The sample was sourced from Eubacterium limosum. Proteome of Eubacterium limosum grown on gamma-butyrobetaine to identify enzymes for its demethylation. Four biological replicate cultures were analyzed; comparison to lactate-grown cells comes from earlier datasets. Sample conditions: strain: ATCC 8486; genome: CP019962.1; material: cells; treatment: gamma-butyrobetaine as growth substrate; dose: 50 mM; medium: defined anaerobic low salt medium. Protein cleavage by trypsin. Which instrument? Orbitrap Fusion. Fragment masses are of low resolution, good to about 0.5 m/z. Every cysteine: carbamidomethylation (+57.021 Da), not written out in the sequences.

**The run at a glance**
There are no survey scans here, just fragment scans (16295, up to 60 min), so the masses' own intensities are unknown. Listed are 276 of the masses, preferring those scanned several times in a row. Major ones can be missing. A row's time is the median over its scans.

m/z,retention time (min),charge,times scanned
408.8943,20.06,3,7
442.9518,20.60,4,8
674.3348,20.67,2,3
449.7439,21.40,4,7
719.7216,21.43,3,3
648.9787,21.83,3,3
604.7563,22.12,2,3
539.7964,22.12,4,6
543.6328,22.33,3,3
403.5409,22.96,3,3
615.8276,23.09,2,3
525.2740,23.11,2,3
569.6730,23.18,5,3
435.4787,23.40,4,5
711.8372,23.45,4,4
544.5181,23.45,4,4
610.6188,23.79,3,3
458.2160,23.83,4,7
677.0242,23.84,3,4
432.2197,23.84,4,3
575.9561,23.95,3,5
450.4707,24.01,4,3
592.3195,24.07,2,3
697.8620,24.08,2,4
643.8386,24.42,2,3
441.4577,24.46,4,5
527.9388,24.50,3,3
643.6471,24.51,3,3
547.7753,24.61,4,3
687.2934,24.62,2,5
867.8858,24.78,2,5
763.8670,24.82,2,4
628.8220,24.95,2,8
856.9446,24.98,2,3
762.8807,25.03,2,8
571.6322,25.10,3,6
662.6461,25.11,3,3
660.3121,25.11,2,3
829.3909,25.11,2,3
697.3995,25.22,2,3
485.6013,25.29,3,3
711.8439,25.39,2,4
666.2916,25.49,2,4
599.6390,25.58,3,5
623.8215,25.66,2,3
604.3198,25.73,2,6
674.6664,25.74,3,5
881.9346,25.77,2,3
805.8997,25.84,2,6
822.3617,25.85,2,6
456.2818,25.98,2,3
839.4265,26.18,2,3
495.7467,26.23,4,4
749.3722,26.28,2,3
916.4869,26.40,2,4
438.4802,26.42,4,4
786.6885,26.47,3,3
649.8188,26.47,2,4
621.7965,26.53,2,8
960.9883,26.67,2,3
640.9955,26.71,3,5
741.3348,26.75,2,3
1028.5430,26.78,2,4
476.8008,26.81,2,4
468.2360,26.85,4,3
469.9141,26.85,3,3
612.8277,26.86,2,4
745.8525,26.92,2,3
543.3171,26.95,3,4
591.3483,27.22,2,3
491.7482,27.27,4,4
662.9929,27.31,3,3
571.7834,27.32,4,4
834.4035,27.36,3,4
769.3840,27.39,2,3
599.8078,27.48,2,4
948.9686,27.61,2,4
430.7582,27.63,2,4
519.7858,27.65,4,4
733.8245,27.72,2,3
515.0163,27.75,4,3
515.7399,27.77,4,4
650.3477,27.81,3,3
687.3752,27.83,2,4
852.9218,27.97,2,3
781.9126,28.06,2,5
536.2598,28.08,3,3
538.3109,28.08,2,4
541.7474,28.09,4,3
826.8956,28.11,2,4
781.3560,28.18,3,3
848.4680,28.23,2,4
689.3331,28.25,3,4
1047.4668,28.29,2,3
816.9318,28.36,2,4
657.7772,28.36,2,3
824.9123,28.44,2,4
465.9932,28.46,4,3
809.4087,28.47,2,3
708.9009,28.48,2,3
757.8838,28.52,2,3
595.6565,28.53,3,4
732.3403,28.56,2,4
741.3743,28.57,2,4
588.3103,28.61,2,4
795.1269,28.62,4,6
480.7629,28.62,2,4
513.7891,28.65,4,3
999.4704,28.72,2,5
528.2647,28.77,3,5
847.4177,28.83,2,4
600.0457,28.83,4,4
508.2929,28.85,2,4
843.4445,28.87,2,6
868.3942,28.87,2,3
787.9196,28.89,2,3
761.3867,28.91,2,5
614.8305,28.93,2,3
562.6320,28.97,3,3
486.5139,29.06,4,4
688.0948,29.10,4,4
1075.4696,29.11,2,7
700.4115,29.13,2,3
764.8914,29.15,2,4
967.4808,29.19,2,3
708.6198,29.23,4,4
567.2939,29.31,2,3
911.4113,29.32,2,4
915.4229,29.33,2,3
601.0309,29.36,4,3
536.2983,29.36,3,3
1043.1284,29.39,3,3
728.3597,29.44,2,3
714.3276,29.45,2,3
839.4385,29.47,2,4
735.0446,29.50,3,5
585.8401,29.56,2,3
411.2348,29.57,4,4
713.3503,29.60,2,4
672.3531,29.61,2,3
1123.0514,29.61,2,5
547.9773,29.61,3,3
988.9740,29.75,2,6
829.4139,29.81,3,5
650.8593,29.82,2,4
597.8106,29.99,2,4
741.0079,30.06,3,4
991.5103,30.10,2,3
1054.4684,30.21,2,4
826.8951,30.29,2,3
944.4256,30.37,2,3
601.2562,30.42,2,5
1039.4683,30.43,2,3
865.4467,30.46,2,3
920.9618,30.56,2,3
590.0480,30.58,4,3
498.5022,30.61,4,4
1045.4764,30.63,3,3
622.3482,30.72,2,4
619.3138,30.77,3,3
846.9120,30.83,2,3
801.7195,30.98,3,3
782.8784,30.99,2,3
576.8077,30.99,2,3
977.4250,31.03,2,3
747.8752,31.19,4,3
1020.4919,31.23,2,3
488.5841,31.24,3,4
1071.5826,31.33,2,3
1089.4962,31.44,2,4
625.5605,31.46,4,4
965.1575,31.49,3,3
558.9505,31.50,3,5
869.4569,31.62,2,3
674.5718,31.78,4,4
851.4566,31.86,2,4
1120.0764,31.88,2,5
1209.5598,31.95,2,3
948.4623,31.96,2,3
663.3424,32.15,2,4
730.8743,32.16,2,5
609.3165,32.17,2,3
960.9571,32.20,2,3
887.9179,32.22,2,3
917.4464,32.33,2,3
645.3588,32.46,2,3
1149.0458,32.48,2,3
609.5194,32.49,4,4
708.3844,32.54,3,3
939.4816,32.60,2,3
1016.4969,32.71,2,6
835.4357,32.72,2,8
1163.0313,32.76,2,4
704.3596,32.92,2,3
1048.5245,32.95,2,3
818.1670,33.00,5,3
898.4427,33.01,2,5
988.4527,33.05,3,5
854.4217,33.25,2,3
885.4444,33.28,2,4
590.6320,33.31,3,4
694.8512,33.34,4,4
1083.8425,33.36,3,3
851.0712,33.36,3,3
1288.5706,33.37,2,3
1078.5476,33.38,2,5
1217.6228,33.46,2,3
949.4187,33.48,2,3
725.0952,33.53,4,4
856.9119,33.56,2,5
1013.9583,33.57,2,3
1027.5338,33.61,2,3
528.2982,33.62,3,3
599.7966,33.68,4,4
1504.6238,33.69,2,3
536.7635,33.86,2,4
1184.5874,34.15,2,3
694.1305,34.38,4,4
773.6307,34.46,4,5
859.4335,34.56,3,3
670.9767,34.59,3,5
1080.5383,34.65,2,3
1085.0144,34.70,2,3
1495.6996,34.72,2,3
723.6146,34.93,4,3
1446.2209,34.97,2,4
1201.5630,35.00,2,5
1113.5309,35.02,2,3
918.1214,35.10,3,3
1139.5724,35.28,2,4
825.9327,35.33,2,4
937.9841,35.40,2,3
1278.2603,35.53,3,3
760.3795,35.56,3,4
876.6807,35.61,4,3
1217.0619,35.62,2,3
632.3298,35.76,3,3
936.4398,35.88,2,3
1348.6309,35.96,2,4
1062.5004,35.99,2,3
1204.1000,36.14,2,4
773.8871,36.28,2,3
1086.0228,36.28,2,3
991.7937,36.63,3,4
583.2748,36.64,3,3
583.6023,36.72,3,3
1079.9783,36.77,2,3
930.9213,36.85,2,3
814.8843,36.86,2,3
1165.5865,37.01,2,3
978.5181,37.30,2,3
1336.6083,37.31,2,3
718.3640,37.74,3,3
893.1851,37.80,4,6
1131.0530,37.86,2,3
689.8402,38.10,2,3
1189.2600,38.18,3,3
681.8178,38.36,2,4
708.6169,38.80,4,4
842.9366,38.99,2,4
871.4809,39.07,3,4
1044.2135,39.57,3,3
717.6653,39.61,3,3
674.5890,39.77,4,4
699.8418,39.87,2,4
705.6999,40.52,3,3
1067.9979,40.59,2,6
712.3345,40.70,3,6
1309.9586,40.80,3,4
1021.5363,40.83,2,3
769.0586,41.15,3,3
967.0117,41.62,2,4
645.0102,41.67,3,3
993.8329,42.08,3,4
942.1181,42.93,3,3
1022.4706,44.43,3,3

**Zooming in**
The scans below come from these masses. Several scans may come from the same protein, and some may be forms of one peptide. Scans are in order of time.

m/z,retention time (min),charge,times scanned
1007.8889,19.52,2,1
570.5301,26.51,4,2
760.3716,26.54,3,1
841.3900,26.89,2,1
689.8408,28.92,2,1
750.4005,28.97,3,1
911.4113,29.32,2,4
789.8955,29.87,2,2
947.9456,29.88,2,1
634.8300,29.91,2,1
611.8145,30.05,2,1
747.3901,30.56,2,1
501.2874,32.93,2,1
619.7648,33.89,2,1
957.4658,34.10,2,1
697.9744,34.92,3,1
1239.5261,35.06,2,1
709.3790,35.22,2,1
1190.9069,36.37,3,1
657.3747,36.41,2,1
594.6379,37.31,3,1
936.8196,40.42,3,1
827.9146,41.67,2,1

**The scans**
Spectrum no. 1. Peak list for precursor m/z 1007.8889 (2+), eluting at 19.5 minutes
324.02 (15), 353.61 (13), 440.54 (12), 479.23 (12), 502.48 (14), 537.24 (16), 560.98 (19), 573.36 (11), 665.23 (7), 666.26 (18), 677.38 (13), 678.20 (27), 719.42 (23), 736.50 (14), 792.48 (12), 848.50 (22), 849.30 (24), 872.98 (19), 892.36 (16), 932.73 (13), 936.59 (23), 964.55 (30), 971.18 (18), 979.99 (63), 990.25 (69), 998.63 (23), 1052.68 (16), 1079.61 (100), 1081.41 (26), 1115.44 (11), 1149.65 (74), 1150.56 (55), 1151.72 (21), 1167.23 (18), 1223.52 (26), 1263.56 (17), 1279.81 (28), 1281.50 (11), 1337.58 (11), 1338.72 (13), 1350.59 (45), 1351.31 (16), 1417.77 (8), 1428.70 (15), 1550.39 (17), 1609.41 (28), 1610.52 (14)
Ion assignments: 678.20 y7, 792.48 y8, 849.30 y9, 964.55 y10, 1079.61 y11, 1150.56 y12, 1279.81 y13, 1350.59 y14, 479.23 b4, 665.23 b6, 736.50 b7, 936.59 b9, 1223.52 b12, 1337.58 b13, 573.36 y6-H2O, 1151.72 y12 isotope
Best match: YADEGEAEADDGNSGSQGN(deam)K
How sure: toss-up, 45%
Competing matches: YADEGEAEADDGN(deam)SGSQGNK - long shot, 25%; YADEGEAEADDGNSGSQ(deam)GNK - long shot, 20%
These differ only in where the modification sits.
Source protein: Uncharacterized protein (B2M23_10330, A0AAC9QUH6)

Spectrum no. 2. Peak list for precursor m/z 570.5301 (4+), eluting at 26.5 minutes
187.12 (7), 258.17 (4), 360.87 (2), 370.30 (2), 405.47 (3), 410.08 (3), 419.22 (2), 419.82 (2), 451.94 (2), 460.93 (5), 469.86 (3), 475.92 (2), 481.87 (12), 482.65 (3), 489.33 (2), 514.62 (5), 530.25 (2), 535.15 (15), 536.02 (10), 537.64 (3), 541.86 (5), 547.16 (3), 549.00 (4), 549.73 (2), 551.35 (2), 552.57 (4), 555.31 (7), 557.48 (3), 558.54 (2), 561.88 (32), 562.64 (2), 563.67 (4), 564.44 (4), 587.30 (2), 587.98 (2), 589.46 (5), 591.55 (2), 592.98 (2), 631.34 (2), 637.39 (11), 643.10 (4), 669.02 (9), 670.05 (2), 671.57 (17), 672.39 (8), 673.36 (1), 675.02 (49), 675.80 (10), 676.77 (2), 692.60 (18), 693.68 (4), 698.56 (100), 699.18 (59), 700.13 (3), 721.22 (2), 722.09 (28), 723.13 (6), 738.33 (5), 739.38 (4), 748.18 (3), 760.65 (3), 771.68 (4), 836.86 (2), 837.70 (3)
Ion assignments: 589.46 y5, 643.10 y11++, 671.57 y12++, 722.09 y13++, 481.87 y13+++, 637.39 y17+++, 675.02 y18+++, 698.56 y19+++, 187.12 b2, 258.17 b3, 738.33 b7, 692.60 y19-H2O+++
Best match: DAAIHTEVTGSDHCPVSIEIK
How sure: near certain, 99%
Source protein: Exodeoxyribonuclease III (PTZ04_10500, A0ABT5UP15)

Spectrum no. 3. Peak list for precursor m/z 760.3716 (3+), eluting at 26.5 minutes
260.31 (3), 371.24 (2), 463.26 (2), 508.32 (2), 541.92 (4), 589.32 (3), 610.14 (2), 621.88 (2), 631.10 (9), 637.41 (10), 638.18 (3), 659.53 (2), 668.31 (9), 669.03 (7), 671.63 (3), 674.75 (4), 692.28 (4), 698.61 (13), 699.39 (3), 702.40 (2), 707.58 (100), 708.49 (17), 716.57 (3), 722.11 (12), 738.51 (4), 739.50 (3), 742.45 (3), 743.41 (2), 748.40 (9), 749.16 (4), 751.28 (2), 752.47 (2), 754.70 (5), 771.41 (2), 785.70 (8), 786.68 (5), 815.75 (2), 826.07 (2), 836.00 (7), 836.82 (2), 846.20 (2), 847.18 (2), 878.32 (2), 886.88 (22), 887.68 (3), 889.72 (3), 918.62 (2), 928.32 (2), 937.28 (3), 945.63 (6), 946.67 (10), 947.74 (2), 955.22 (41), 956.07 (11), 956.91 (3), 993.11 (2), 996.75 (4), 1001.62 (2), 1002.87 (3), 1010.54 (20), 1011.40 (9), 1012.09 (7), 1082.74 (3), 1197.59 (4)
The same neutral mass as scan 2, in a different charge state and at about the same time. The peaks in common include that scan's b7, y5, y13++, y17+++ and y19+++.
Ion assignments: 260.31 y2, 589.32 y5, 785.70 y7, 945.63 y8, 722.11 y13++, 771.41 y14++, 836.00 y15++, 886.88 y16++, 955.22 y17++, 637.41 y17+++, 698.61 y19+++, 508.32 b5, 738.51 b7, 889.72 b17++, 1010.54 b19++, 631.10 b18+++ or y17-H2O+++, 786.68 y7 isotope
Best match: DAAIHTEVTGSDHCPVSIEIK
How sure: near certain, 99%
Source protein: Exodeoxyribonuclease III (PTZ04_10500, A0ABT5UP15)

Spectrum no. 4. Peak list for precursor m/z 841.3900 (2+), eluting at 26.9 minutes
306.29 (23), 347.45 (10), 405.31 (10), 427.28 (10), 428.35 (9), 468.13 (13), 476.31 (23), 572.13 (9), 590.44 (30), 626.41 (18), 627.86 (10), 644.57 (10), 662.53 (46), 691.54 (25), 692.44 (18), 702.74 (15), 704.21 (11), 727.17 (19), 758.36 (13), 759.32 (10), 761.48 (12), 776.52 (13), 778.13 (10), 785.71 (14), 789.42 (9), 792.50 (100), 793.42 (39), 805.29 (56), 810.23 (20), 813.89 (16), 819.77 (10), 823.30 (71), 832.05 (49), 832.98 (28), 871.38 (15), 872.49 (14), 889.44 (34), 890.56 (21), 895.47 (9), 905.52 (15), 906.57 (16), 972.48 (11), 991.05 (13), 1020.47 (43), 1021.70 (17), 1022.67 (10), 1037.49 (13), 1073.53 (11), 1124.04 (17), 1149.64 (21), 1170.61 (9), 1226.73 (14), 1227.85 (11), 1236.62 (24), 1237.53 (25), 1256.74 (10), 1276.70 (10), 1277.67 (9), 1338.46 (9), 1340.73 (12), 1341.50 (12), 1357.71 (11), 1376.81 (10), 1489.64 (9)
Ion assignments: 306.29 y2, 405.31 y3, 476.31 y4, 590.44 y5, 691.54 y6, 792.50 y7, 905.52 y8, 1020.47 y9, 1149.64 y10, 1236.62 y11, 889.44 b8, 1276.70 b12, 427.28 b4-H2O, 758.36 b7-H2O, 871.38 b8-H2O, 972.48 b9-H2O, 1073.53 b10-H2O, 1357.71 b13-H2O, 1489.64 b14-NH3, 776.52 y14++ or b7, 832.05 prec-H2O++, 793.42 y7 isotope, 890.56 b8 isotope, 1277.67 b12 isotope
Best match: EDVTSEDITTNAVMR isolated at M+1
How sure: near certain, 99%
Source protein: nicotinate-nucleotide diphosphorylase (carboxylating) (nadC, A0ABT5UYE4)

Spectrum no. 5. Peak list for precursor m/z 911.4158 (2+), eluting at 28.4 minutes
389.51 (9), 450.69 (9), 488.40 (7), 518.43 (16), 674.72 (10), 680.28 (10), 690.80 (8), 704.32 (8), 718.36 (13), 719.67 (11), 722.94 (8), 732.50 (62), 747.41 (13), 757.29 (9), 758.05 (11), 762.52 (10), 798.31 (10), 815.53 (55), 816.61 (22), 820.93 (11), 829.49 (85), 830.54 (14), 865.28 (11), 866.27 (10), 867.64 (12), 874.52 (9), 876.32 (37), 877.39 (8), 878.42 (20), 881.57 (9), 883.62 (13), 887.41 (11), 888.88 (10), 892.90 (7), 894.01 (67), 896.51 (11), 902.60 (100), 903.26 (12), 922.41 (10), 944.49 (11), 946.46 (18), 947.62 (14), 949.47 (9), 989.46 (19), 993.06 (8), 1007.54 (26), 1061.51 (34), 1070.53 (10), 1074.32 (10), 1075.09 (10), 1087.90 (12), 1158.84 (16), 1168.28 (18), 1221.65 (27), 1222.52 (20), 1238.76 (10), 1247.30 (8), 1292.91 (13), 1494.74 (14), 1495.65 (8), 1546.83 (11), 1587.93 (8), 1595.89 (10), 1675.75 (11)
Ion assignments: 389.51 y3, 518.43 y4, 718.36 y6, 815.53 y7, 946.46 y8, 1061.51 y9, 1221.65 y10, 1494.74 y13, 1595.89 y14, 876.32 b8, 1007.54 b9, 1546.83 b14, 1675.75 b15, 989.46 b9-H2O, 902.60 prec-H2O++, 816.61 y7 isotope, 877.39 b8 isotope, 1222.52 y10 isotope, 1495.65 y13 isotope
Best match: ILTDSACDMPAEELEK
How sure: near certain, 99%
Source protein: Fatty acid-binding protein DegV (B2M23_08340, A0AAC9QTR1)

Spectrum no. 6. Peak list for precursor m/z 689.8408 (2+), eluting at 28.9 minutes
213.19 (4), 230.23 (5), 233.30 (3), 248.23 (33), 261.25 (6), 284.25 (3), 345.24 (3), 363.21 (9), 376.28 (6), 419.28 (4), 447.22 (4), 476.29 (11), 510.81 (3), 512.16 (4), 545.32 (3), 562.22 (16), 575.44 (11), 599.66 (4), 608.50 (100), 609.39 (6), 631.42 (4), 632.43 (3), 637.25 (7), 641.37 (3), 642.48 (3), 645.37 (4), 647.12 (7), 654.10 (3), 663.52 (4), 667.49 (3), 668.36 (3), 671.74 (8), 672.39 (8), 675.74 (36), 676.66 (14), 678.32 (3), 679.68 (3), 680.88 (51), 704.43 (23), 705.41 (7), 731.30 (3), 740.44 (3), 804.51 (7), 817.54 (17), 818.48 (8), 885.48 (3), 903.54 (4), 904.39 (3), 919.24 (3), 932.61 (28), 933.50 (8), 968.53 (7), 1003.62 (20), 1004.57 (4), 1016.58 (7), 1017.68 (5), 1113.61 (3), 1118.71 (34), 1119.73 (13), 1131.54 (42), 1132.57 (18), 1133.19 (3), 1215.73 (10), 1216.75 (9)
Ion assignments: 248.23 y2, 363.21 y3, 476.29 y4, 575.44 y5, 704.43 y6, 817.54 y7, 932.61 y8, 1003.62 y9, 1118.71 y10, 1215.73 y11, 608.50 y11++, 261.25 b2, 376.28 b3, 447.22 b4, 562.22 b5, 804.51 b7, 903.54 b8, 1016.58 b9, 1131.54 b10, 230.23 y2-H2O, 345.24 y3-H2O, 885.48 b8-H2O, 1113.61 b10-H2O, 233.30 a2, 419.28 a4, 680.88 prec-H2O++, 705.41 y6 isotope, 818.48 y7 isotope, 904.39 b8 isotope, 933.50 y8 isotope, 1004.57 y9 isotope, 1017.68 b9 isotope, 1119.73 y10 isotope, 1132.57 b10 isotope, 1216.75 y11 isotope
Best match: YPDADIEVLDTK
How sure: near certain, 99%
Source protein: Fatty acid-binding protein DegV (B2M23_08340, A0AAC9QTR1)

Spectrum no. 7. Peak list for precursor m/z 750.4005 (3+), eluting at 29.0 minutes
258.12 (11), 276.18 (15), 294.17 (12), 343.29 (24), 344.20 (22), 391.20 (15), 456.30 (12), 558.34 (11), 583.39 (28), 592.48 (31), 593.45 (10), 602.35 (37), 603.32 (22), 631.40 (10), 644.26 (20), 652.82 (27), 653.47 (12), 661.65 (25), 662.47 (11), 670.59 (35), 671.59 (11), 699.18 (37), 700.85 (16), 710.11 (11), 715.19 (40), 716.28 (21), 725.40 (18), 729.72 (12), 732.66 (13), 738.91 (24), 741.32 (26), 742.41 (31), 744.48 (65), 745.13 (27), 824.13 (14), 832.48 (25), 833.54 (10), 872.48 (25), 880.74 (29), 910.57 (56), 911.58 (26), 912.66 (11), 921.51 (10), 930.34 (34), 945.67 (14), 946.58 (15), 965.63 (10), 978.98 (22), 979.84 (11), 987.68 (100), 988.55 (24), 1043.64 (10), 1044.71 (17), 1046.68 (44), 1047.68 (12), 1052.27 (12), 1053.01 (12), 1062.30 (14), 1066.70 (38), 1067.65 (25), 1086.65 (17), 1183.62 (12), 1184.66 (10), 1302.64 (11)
Ion assignments: 276.18 y2, 391.20 y3, 832.48 y7, 945.67 y8, 1046.68 y9, 1183.62 y10, 592.48 y10++, 670.59 y12++, 910.57 b9, 1066.70 b11, 602.35 b12++, 824.13 b16++, 880.74 b17++, 930.34 b18++, 987.68 b19++, 1052.27 b20++, 661.65 y12-H2O++, 744.48 prec-H2O+++, 833.54 y7 isotope, 911.58 b9 isotope, 1047.68 y9 isotope, 1067.65 b11 isotope, 1184.66 y10 isotope
Best match: RVPANVTGDGVHTITQLVDEK
How sure: near certain, 99%
Source protein: Glutathione biosynthesis bifunctional protein GshAB (gshAB, A0AAC9QQL2)

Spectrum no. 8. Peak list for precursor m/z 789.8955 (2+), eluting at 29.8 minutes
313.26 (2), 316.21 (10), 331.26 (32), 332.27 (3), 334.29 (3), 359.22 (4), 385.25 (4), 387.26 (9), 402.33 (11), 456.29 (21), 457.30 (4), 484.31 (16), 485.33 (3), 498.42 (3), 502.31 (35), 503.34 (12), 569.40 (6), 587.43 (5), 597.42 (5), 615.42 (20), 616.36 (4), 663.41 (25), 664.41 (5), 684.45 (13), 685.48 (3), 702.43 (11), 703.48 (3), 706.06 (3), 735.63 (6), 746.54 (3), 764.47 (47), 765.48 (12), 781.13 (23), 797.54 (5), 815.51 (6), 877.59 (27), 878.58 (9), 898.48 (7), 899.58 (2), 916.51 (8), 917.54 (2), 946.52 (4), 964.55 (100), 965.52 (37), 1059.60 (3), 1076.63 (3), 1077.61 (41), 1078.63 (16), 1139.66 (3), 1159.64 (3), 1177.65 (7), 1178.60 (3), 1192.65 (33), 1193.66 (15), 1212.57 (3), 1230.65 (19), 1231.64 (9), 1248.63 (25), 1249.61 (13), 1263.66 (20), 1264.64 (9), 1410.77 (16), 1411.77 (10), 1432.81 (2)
Ion assignments: no assignments
Best match: unidentified

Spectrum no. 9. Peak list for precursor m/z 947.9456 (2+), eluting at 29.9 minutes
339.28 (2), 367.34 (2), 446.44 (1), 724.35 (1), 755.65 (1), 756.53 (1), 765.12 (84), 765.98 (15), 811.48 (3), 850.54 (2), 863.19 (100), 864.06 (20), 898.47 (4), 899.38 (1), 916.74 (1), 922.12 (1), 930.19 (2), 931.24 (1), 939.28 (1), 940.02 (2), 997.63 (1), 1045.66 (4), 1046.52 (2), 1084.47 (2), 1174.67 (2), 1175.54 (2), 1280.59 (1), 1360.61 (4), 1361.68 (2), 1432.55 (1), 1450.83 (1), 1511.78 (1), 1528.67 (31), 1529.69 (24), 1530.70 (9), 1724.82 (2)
Ion assignments: 811.48 y7, 898.47 y8, 1045.66 y9, 1174.67 y10, 1360.61 y12, 1528.67 y14, 765.12 y14++, 863.19 y16++, 850.54 b9, 997.63 b10, 899.38 y8 isotope, 1046.52 y9 isotope, 1361.68 y12 isotope, 1529.69 y14 isotope
Best match: GIPVPAGEEFSSYDEAAR
How sure: near certain, 99%
Source protein: Glutathione biosynthesis bifunctional protein GshAB (gshAB, A0AAC9QQL2)

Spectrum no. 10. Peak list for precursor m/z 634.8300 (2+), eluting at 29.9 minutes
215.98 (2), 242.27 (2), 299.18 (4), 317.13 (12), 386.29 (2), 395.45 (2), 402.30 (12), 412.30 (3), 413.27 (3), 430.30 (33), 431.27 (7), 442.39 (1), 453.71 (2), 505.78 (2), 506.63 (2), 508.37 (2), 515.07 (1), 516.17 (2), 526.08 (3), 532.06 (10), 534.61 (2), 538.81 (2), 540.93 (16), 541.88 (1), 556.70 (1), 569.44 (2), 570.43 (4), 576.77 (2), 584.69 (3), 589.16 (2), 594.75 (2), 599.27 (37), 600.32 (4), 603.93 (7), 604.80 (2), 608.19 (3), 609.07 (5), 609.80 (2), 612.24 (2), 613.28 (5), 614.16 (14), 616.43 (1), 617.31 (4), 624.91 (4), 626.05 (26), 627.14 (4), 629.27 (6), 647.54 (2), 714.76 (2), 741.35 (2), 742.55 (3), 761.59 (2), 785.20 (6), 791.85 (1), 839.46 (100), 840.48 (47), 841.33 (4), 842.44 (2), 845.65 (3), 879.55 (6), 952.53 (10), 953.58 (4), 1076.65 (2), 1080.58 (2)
Ion assignments: 508.37 y4, 742.55 y6, 839.46 y7, 952.53 y8, 1080.58 y9, 540.93 y9++, 317.13 b3, 430.30 b4, 761.59 b7, 532.06 y9-H2O++, 299.18 b3-H2O, 412.30 b4-H2O, 413.27 b4-NH3, 402.30 a4, 626.05 prec-H2O++, 431.27 b4 isotope, 840.48 y7 isotope, 953.58 y8 isotope
Best match: TSQIPYADFVK
How sure: near certain, 99%
Source protein: Fatty acid-binding protein DegV (B2M23_08340, A0AAC9QTR1)

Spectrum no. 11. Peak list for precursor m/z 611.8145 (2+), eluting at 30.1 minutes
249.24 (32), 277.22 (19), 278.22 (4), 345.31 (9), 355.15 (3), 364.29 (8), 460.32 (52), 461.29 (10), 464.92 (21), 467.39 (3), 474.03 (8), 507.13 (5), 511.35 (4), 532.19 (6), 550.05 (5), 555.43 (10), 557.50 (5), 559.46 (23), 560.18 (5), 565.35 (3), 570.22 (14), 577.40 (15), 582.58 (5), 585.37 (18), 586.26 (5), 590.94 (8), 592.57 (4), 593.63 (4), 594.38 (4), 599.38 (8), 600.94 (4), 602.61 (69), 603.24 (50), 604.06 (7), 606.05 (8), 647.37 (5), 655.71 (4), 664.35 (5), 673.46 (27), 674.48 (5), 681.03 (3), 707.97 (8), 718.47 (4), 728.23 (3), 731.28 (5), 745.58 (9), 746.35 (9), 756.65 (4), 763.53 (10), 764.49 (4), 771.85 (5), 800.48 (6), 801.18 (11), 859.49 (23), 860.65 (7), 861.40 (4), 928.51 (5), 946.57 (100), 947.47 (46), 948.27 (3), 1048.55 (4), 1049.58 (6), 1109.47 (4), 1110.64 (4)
Ion assignments: 345.31 y3, 460.32 y4, 559.46 y5, 673.46 y6, 859.49 y7, 946.57 y8, 474.03 y8++, 555.43 y9++, 277.22 b2, 364.29 b3, 664.35 b5, 763.53 b6, 1048.55 b9, 928.51 y8-H2O, 464.92 y8-H2O++, 647.37 b5-NH3, 745.58 b6-H2O, 249.24 a2, 602.61 prec-H2O++, 461.29 y4 isotope, 674.48 y6 isotope, 764.49 b6 isotope, 860.65 y7 isotope, 947.47 y8 isotope
Best match: LYSWNVN(deam)GIR
How sure: near certain, 99%
Source protein: Exodeoxyribonuclease III (PTZ04_10500, A0ABT5UP15)

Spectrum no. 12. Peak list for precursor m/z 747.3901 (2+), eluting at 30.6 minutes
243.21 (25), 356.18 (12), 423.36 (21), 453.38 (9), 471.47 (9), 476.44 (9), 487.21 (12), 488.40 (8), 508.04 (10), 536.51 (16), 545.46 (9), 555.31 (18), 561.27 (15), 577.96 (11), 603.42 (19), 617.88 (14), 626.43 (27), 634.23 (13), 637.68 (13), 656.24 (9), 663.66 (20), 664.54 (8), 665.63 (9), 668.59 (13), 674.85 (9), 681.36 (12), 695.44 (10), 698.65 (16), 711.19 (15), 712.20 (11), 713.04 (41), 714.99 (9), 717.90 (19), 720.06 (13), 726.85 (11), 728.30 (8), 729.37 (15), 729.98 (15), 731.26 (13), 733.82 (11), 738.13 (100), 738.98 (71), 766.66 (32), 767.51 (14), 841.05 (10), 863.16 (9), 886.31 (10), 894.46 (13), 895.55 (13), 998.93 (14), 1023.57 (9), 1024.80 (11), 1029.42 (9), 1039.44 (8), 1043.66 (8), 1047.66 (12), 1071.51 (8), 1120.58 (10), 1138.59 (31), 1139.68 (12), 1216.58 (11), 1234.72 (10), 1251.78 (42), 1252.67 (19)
Ion assignments: 423.36 y3, 536.51 y4, 665.63 y5, 766.66 y6, 894.46 y7, 1023.57 y8, 1138.59 y9, 1251.78 y10, 626.43 y10++, 243.21 b2, 356.18 b3, 471.47 b4, 728.30 b6, 1071.51 b9, 1234.72 b10, 453.38 b4-H2O, 1216.58 b10-H2O, 1043.66 a9, 738.13 prec-H2O++, 767.51 y6 isotope, 1139.68 y9 isotope, 1252.67 y10 isotope
Best match: IELDEQTELYLK
How sure: near certain, 99%
Source protein: Glutathione biosynthesis bifunctional protein GshAB (gshAB, A0AAC9QQL2)

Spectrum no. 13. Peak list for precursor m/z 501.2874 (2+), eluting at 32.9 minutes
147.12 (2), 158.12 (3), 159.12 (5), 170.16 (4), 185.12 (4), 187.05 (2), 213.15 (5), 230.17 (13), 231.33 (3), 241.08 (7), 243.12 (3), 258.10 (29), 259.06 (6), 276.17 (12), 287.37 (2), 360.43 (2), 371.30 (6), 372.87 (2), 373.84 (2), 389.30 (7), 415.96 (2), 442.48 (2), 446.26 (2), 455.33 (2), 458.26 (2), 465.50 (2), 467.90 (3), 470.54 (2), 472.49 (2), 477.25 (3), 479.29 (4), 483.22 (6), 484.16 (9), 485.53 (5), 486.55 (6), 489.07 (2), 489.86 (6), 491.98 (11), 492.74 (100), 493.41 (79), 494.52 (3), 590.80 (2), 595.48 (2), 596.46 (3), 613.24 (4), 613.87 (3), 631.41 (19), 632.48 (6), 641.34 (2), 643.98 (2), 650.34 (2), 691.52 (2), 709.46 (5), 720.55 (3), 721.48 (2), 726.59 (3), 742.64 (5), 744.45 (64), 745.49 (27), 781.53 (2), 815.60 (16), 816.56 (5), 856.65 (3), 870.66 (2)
Ion assignments: 147.12 y1, 276.17 y2, 389.30 y3, 631.41 y5, 744.45 y6, 815.60 y7, 258.10 b2, 230.17 a2, 492.74 prec-H2O++, 632.48 y5 isotope, 745.49 y6 isotope, 816.56 y7 isotope
Best match: WALEILEK
How sure: near certain, 99%
Source protein: Glutathione biosynthesis bifunctional protein GshAB (gshAB, A0AAC9QQL2)

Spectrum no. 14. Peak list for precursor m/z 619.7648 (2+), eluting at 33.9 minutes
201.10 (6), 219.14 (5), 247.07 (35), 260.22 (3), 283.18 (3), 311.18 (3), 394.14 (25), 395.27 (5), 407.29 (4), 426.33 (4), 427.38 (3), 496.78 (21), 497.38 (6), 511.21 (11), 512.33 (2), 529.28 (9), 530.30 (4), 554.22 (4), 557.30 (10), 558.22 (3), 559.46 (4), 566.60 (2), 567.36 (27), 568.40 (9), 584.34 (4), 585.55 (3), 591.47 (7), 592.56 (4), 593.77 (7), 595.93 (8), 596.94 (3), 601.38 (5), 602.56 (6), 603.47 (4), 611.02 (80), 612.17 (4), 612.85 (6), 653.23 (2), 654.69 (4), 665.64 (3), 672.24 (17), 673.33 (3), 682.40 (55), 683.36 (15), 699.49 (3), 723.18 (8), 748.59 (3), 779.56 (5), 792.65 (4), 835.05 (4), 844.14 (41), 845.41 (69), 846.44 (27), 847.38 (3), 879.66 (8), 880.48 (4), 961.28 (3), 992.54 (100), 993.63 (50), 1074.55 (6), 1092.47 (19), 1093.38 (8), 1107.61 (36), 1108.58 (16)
Ion assignments: 260.22 y2, 407.29 y3, 567.36 y4, 682.40 y5, 845.41 y6, 992.54 y7, 496.78 y7++, 1107.61 y8, 247.07 b2, 394.14 b3, 557.30 b4, 672.24 b5, 1092.47 b8, 961.28 b7-H2O, 1074.55 b8-H2O, 219.14 a2, 529.28 a4, 611.02 prec-H2O++, 395.27 b3 isotope, 558.22 b4 isotope, 568.40 y4 isotope, 673.33 b5 isotope, 683.36 y5 isotope, 846.44 y6 isotope, 993.63 y7 isotope, 1093.38 b8 isotope, 1108.58 y8 isotope
Best match: MDFYDCFLK
How sure: near certain, 99%
Source protein: Exodeoxyribonuclease III (PTZ04_10500, A0ABT5UP15)

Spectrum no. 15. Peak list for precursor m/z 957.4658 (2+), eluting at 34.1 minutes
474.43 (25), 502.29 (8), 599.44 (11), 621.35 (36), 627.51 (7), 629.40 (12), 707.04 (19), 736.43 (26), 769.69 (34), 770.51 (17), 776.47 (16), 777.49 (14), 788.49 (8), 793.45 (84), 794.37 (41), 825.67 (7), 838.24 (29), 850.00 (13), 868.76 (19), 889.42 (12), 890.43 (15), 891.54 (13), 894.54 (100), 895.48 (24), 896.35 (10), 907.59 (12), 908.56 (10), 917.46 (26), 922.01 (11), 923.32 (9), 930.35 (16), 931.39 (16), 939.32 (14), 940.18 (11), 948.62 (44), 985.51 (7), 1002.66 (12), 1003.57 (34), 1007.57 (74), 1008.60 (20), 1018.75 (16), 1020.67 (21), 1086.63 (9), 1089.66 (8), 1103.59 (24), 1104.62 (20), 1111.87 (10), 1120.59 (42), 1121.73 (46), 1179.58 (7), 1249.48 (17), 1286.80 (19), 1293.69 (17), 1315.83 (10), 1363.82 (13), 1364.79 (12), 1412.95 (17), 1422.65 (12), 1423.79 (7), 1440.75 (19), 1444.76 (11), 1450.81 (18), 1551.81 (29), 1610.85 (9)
Ion assignments: 474.43 y4, 621.35 y5, 736.43 y6, 793.45 y7, 894.54 y8, 1007.57 y9, 1120.59 y10, 1363.82 y12, 1450.81 y13, 1551.81 y14, 850.00 y15++, 907.59 b8, 1020.67 b9, 1121.73 b10, 1293.69 b12, 1440.75 b13, 1610.85 b15, 889.42 b8-H2O, 890.43 b8-NH3, 1003.57 b9-NH3, 1422.65 b13-H2O, 1103.59 b10-H2O or y10-NH3, 948.62 prec-H2O++, 895.48 y8 isotope, 1008.60 y9 isotope, 1364.79 y12 isotope
Best match: NTFTSNELLTGDFGLER
How sure: near certain, 99%
Source protein: Glutathione biosynthesis bifunctional protein GshAB (gshAB, A0AAC9QQL2)

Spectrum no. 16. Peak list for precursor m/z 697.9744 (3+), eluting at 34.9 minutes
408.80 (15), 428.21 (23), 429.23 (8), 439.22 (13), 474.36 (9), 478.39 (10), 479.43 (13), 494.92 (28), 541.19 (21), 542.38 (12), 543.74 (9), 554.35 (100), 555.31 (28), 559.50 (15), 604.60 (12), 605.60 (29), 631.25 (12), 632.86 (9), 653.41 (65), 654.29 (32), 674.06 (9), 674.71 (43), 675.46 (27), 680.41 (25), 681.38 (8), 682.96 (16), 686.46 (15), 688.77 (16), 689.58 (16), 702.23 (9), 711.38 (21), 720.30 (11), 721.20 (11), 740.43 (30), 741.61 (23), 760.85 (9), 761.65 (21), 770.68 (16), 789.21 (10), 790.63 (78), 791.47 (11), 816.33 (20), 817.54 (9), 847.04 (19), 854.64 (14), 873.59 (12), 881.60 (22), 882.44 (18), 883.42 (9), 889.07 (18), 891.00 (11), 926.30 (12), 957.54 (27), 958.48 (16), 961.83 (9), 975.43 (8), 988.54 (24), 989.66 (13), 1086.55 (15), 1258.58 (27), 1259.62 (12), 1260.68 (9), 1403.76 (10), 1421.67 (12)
Ion assignments: 439.22 y3, 554.35 y4, 653.41 y5, 816.33 y6, 408.80 y6++, 873.59 y7, 988.54 y8, 494.92 y8++, 559.50 y9++, 632.86 y10++, 889.07 y14++, 975.43 b7, 720.30 b11++, 957.54 b7-H2O, 555.31 y4 isotope, 654.29 y5 isotope, 958.48 b7-H2O isotope, 989.66 y8 isotope
Best match: EWLDHFFEN(deam)GYVDTYR
How sure: near certain, 98%
Source protein: Exodeoxyribonuclease III (PTZ04_10500, A0ABT5UP15)

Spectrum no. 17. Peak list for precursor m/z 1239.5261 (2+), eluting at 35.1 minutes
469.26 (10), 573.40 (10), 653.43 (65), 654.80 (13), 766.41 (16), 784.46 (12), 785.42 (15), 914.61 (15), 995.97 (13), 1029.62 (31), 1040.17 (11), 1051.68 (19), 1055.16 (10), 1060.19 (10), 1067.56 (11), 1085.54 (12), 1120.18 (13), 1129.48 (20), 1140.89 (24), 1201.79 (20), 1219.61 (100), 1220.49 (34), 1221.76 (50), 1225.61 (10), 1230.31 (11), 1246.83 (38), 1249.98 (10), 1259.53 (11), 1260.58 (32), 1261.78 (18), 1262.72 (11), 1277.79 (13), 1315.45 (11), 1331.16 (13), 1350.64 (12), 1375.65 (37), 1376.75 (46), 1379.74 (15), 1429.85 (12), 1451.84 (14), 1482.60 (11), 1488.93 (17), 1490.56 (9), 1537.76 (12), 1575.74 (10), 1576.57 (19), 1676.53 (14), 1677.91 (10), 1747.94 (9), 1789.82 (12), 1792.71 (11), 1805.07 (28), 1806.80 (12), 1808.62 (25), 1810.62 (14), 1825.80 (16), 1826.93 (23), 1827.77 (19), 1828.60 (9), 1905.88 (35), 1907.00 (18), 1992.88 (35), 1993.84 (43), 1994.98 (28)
Ion assignments: 653.43 y5, 784.46 y6, 1129.48 y9, 1260.58 y10, 1375.65 y11, 1575.74 y13, 1747.94 y15, 1905.88 y17, 1992.88 y18, 573.40 b6, 1825.80 b18, 766.41 y6-H2O, 469.26 b5-NH3, 1085.54 b12-H2O, 1537.76 a16, 1261.78 y10 isotope, 1907.00 y17 isotope, 1993.84 y18 isotope
Best match: GNSNISTGGDSIDMTDEMPDFFK
How sure: near certain, 99%
Source protein: Glutathione biosynthesis bifunctional protein GshAB (gshAB, A0AAC9QQL2)

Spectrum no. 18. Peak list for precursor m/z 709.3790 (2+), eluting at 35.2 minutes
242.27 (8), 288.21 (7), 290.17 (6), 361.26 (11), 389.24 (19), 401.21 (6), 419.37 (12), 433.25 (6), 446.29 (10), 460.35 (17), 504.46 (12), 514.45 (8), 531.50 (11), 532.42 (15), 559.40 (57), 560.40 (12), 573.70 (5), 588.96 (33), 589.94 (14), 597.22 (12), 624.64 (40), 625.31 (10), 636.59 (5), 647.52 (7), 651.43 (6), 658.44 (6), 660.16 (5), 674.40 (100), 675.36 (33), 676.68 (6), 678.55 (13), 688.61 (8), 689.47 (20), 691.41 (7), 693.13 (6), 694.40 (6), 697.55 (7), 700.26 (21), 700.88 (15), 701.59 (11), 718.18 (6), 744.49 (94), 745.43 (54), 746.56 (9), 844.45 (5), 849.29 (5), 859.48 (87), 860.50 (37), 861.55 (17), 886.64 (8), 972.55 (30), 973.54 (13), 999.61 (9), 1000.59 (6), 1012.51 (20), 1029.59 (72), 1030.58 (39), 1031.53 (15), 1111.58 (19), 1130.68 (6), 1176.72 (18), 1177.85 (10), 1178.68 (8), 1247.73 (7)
Ion assignments: 288.21 y2, 419.37 y3, 532.42 y4, 647.52 y5, 744.49 y6, 859.48 y7, 972.55 y8, 1029.59 y9, 1176.72 y10, 588.96 y10++, 1247.73 y11, 624.64 y11++, 660.16 y12++, 242.27 b3, 389.24 b4, 446.29 b5, 559.40 b6, 674.40 b7, 886.64 b9, 999.61 b10, 1130.68 b11, 401.21 y3-H2O, 514.45 y4-H2O, 1012.51 y9-NH3, 361.26 a4, 700.26 prec-H2O++, 560.40 b6 isotope, 675.36 b7 isotope, 745.43 y6 isotope, 860.50 y7 isotope, 973.54 y8 isotope, 1000.59 b10 isotope, 1030.58 y9 isotope, 1177.85 y10 isotope
Best match: VAAFGLDPDLMIR
How sure: near certain, 99%
Source protein: Glutathione biosynthesis bifunctional protein GshAB (gshAB, A0AAC9QQL2)

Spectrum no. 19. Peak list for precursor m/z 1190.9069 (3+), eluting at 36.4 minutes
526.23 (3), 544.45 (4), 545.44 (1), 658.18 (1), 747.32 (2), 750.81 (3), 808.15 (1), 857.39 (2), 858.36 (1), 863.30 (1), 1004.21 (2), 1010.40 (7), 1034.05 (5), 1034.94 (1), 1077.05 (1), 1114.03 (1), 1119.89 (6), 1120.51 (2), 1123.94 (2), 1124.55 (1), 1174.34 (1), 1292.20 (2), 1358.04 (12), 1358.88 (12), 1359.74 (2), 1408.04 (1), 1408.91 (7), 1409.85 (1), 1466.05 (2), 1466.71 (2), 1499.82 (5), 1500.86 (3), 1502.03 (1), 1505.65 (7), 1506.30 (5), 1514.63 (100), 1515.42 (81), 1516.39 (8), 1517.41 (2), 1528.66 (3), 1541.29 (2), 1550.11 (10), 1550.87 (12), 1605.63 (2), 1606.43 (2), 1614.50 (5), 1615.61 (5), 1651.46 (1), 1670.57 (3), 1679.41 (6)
Ion assignments: no assignments
Best match: no confident match

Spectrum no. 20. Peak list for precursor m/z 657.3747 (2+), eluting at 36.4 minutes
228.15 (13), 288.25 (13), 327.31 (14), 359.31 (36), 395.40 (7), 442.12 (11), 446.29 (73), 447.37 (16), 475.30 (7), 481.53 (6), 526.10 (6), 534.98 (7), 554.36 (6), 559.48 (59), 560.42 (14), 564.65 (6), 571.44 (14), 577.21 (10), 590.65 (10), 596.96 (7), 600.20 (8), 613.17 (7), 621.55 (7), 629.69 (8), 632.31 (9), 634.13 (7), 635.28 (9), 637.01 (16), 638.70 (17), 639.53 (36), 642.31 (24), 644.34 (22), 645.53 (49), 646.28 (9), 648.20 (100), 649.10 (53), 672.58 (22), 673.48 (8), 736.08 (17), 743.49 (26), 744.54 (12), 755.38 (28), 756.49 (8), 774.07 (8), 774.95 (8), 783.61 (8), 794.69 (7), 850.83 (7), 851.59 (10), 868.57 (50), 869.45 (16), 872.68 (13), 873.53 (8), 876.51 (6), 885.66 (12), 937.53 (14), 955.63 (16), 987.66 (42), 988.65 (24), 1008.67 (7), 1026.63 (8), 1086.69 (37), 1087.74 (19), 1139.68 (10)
Ion assignments: 288.25 y2, 359.31 y3, 446.29 y4, 559.48 y5, 672.58 y6, 743.49 y7, 872.68 y8, 987.66 y9, 1086.69 y10, 228.15 b2, 327.31 b3, 571.44 b5, 642.31 b6, 755.38 b7, 868.57 b8, 955.63 b9, 1026.63 b10, 1139.68 b11, 534.98 y10-H2O++, 554.36 b5-NH3, 851.59 b8-NH3, 937.53 b9-H2O, 1008.67 b10-H2O, 648.20 prec-H2O++, 447.37 y4 isotope, 560.42 y5 isotope, 673.48 y6 isotope, 744.54 y7 isotope, 756.49 b7 isotope, 869.45 b8 isotope, 873.53 y8 isotope, 988.65 y9 isotope, 1087.74 y10 isotope
Best match: INVDEAILSALR
How sure: near certain, 99%
Source protein: nicotinate-nucleotide diphosphorylase (carboxylating) (nadC, A0ABT5UYE4)

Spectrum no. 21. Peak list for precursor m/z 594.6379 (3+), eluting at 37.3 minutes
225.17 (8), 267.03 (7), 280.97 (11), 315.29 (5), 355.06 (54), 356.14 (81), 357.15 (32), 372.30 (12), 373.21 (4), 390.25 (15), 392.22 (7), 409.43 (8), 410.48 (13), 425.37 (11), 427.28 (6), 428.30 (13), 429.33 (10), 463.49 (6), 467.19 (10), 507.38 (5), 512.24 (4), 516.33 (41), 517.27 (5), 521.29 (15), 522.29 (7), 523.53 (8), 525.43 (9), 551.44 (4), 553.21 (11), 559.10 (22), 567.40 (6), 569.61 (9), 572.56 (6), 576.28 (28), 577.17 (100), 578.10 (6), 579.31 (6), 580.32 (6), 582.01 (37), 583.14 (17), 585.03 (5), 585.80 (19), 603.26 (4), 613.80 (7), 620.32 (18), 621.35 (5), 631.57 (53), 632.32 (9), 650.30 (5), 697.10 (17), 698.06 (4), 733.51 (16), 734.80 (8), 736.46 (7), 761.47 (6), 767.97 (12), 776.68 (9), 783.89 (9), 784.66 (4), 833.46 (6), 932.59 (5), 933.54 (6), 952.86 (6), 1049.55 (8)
Ion assignments: 390.25 y3, 521.29 y4, 620.32 y5, 733.51 y6, 933.54 y8, 776.68 y13++, 736.46 b6, 425.37 b7++, 1049.55 b9, 525.43 b9++, 582.01 b10++, 631.57 b11++, 697.10 b12++, 761.47 b13++, 372.30 y3-H2O, 516.33 b9-H2O++, 467.19 y8++ or b8-H2O++, 621.35 y5 isotope
Best match: TELDNYITVLVMENK
How sure: very likely, 90%
Source protein: Glutathione biosynthesis bifunctional protein GshAB (gshAB, A0AAC9QQL2)

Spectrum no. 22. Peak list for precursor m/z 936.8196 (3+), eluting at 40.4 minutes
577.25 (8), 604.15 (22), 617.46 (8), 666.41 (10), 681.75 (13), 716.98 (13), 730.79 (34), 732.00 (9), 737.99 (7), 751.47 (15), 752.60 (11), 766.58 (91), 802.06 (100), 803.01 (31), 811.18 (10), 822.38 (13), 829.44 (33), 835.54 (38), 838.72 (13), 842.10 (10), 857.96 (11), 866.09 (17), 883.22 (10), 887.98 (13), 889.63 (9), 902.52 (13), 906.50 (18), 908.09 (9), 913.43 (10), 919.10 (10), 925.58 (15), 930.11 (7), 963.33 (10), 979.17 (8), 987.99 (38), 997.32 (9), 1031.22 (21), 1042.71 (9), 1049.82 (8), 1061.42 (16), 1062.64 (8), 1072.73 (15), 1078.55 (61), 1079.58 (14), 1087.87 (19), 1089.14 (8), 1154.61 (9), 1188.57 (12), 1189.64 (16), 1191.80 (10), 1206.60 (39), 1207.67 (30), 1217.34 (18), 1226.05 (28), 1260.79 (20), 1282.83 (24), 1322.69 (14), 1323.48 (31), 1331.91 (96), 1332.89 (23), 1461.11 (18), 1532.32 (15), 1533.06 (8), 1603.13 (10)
Ion assignments: 617.46 y5, 835.54 y7, 906.50 y8, 1078.55 y10, 1206.60 y11, 913.43 y27+++, 1260.79 b13, 666.41 b14++, 730.79 b15++, 766.58 b16++, 802.06 b17++, 866.09 b18++, 987.99 b21++, 1031.22 b22++, 1188.57 y11-H2O, 1189.64 y11-NH3, 1322.69 b27-H2O++, 1331.91 b27++ or b14, 1079.58 y10 isotope, 1207.67 y11 isotope
Best match: AVTGGLGLIVHEIAEAAQN(deam)GASMEELVK
How sure: very likely, 90%
Source protein: Fatty acid-binding protein DegV (B2M23_08340, A0AAC9QTR1)

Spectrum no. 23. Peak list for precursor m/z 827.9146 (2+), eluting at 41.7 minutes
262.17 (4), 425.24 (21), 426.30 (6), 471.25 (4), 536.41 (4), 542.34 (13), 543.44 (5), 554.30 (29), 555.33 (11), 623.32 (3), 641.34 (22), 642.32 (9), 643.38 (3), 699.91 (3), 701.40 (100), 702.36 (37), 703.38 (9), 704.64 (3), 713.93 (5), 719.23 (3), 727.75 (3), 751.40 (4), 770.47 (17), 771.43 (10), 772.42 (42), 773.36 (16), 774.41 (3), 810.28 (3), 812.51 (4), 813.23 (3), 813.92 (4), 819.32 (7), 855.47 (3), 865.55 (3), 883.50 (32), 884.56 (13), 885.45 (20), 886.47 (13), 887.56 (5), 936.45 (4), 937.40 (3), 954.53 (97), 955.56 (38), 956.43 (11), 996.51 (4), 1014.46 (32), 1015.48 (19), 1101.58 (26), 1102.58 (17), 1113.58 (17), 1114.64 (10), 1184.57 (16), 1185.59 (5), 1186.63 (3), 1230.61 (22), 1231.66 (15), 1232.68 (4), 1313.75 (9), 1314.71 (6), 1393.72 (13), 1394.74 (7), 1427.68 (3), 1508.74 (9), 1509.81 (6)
Ion assignments: 262.17 y2, 425.24 y3, 554.30 y4, 701.40 y5, 772.42 y6, 885.45 y7, 1014.46 y8, 1113.58 y9, 1184.57 y10, 1313.75 y11, 713.93 y12++, 471.25 b4, 542.34 b5, 641.34 b6, 883.50 b8, 954.53 b9, 1101.58 b10, 1230.61 b11, 1393.72 b12, 1508.74 b13, 536.41 y4-H2O, 996.51 y8-H2O, 623.32 b6-H2O, 865.55 b8-H2O, 936.45 b9-H2O, 855.47 a8, 770.47 b7 or y13++, 426.30 y3 isotope, 543.44 b5 isotope, 555.33 y4 isotope, 642.32 b6 isotope, 702.36 y5 isotope, 773.36 y6 isotope, 884.56 b8 isotope, 886.47 y7 isotope, 937.40 b9-H2O isotope, 955.56 b9 isotope, 1015.48 y8 isotope, 1102.58 b10 isotope, 1114.64 y9 isotope, 1185.59 y10 isotope, 1231.66 b11 isotope, 1314.71 y11 isotope, 1394.74 b12 isotope, 1509.81 b13 isotope
Best match: DLLEAVEIAFEYDK
How sure: near certain, 99%
Source protein: Glutathione biosynthesis bifunctional protein GshAB (gshAB, A0AAC9QQL2)

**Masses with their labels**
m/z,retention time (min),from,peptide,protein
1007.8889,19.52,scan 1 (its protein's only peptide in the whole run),YADEGEAEADDGNSGSQGN(deam)K (site uncertain),Uncharacterized protein (A0AAC9QUH6) (rests on one peptide)
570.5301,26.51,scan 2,DAAIHTEVTGSDHCPVSIEIK,Exodeoxyribonuclease III (A0ABT5UP15)
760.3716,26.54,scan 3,DAAIHTEVTGSDHCPVSIEIK,Exodeoxyribonuclease III (A0ABT5UP15)
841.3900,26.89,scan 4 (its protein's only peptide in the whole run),EDVTSEDITTNAVMR isolated at M+1,nadC (rests on one peptide)
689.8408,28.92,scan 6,YPDADIEVLDTK,Fatty acid-binding protein DegV (A0AAC9QTR1)
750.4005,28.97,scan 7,RVPANVTGDGVHTITQLVDEK,gshAB
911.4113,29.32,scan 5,ILTDSACDMPAEELEK,Fatty acid-binding protein DegV (A0AAC9QTR1)
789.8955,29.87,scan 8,unknown,-
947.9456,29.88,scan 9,GIPVPAGEEFSSYDEAAR,gshAB
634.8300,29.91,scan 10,TSQIPYADFVK,Fatty acid-binding protein DegV (A0AAC9QTR1)
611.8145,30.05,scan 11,LYSWNVN(deam)GIR,Exodeoxyribonuclease III (A0ABT5UP15)
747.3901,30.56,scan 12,IELDEQTELYLK,gshAB
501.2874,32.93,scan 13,WALEILEK,gshAB
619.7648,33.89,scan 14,MDFYDCFLK,Exodeoxyribonuclease III (A0ABT5UP15)
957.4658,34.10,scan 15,NTFTSNELLTGDFGLER,gshAB
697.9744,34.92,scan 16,EWLDHFFEN(deam)GYVDTYR,Exodeoxyribonuclease III (A0ABT5UP15)
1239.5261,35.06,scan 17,GNSNISTGGDSIDMTDEMPDFFK,gshAB
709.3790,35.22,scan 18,VAAFGLDPDLMIR,gshAB
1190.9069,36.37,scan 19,unknown,-
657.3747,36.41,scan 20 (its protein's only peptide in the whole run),INVDEAILSALR,nadC (rests on one peptide)
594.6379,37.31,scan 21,TELDNYITVLVMENK,gshAB
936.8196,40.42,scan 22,AVTGGLGLIVHEIAEAAQN(deam)GASMEELVK,Fatty acid-binding protein DegV (A0AAC9QTR1)
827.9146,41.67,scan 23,DLLEAVEIAFEYDK,gshAB

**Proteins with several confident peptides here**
- Scans 2, 3, 11, 14 and 16: 4 peptides of Exodeoxyribonuclease III (PTZ04_10500, A0ABT5UP15). These scans cover residues 3-12, 123-131, 176-191 and 233-253 of its 254 residues.
- Scans 4 and 20: 2 peptides of nicotinate-nucleotide diphosphorylase (carboxylating) (nadC, A0ABT5UYE4). These scans cover residues 9-35 of its 286 residues.
- Scans 5, 6, 10 and 22: 4 peptides of Fatty acid-binding protein DegV (B2M23_08340, A0AAC9QTR1). These scans cover residues 5-20, 60-70 and 109-148 of its 286 residues.
- Scans 7, 9, 12, 13, 15, 17, 18, 21 and 23: 9 peptides of Glutathione biosynthesis bifunctional protein GshAB (gshAB, A0AAC9QQL2). These scans cover residues 8-24, 349-361, 372-379, 495-509, 520-537, 571-584, 612-632, 649-660 and 680-702 of its 771 residues.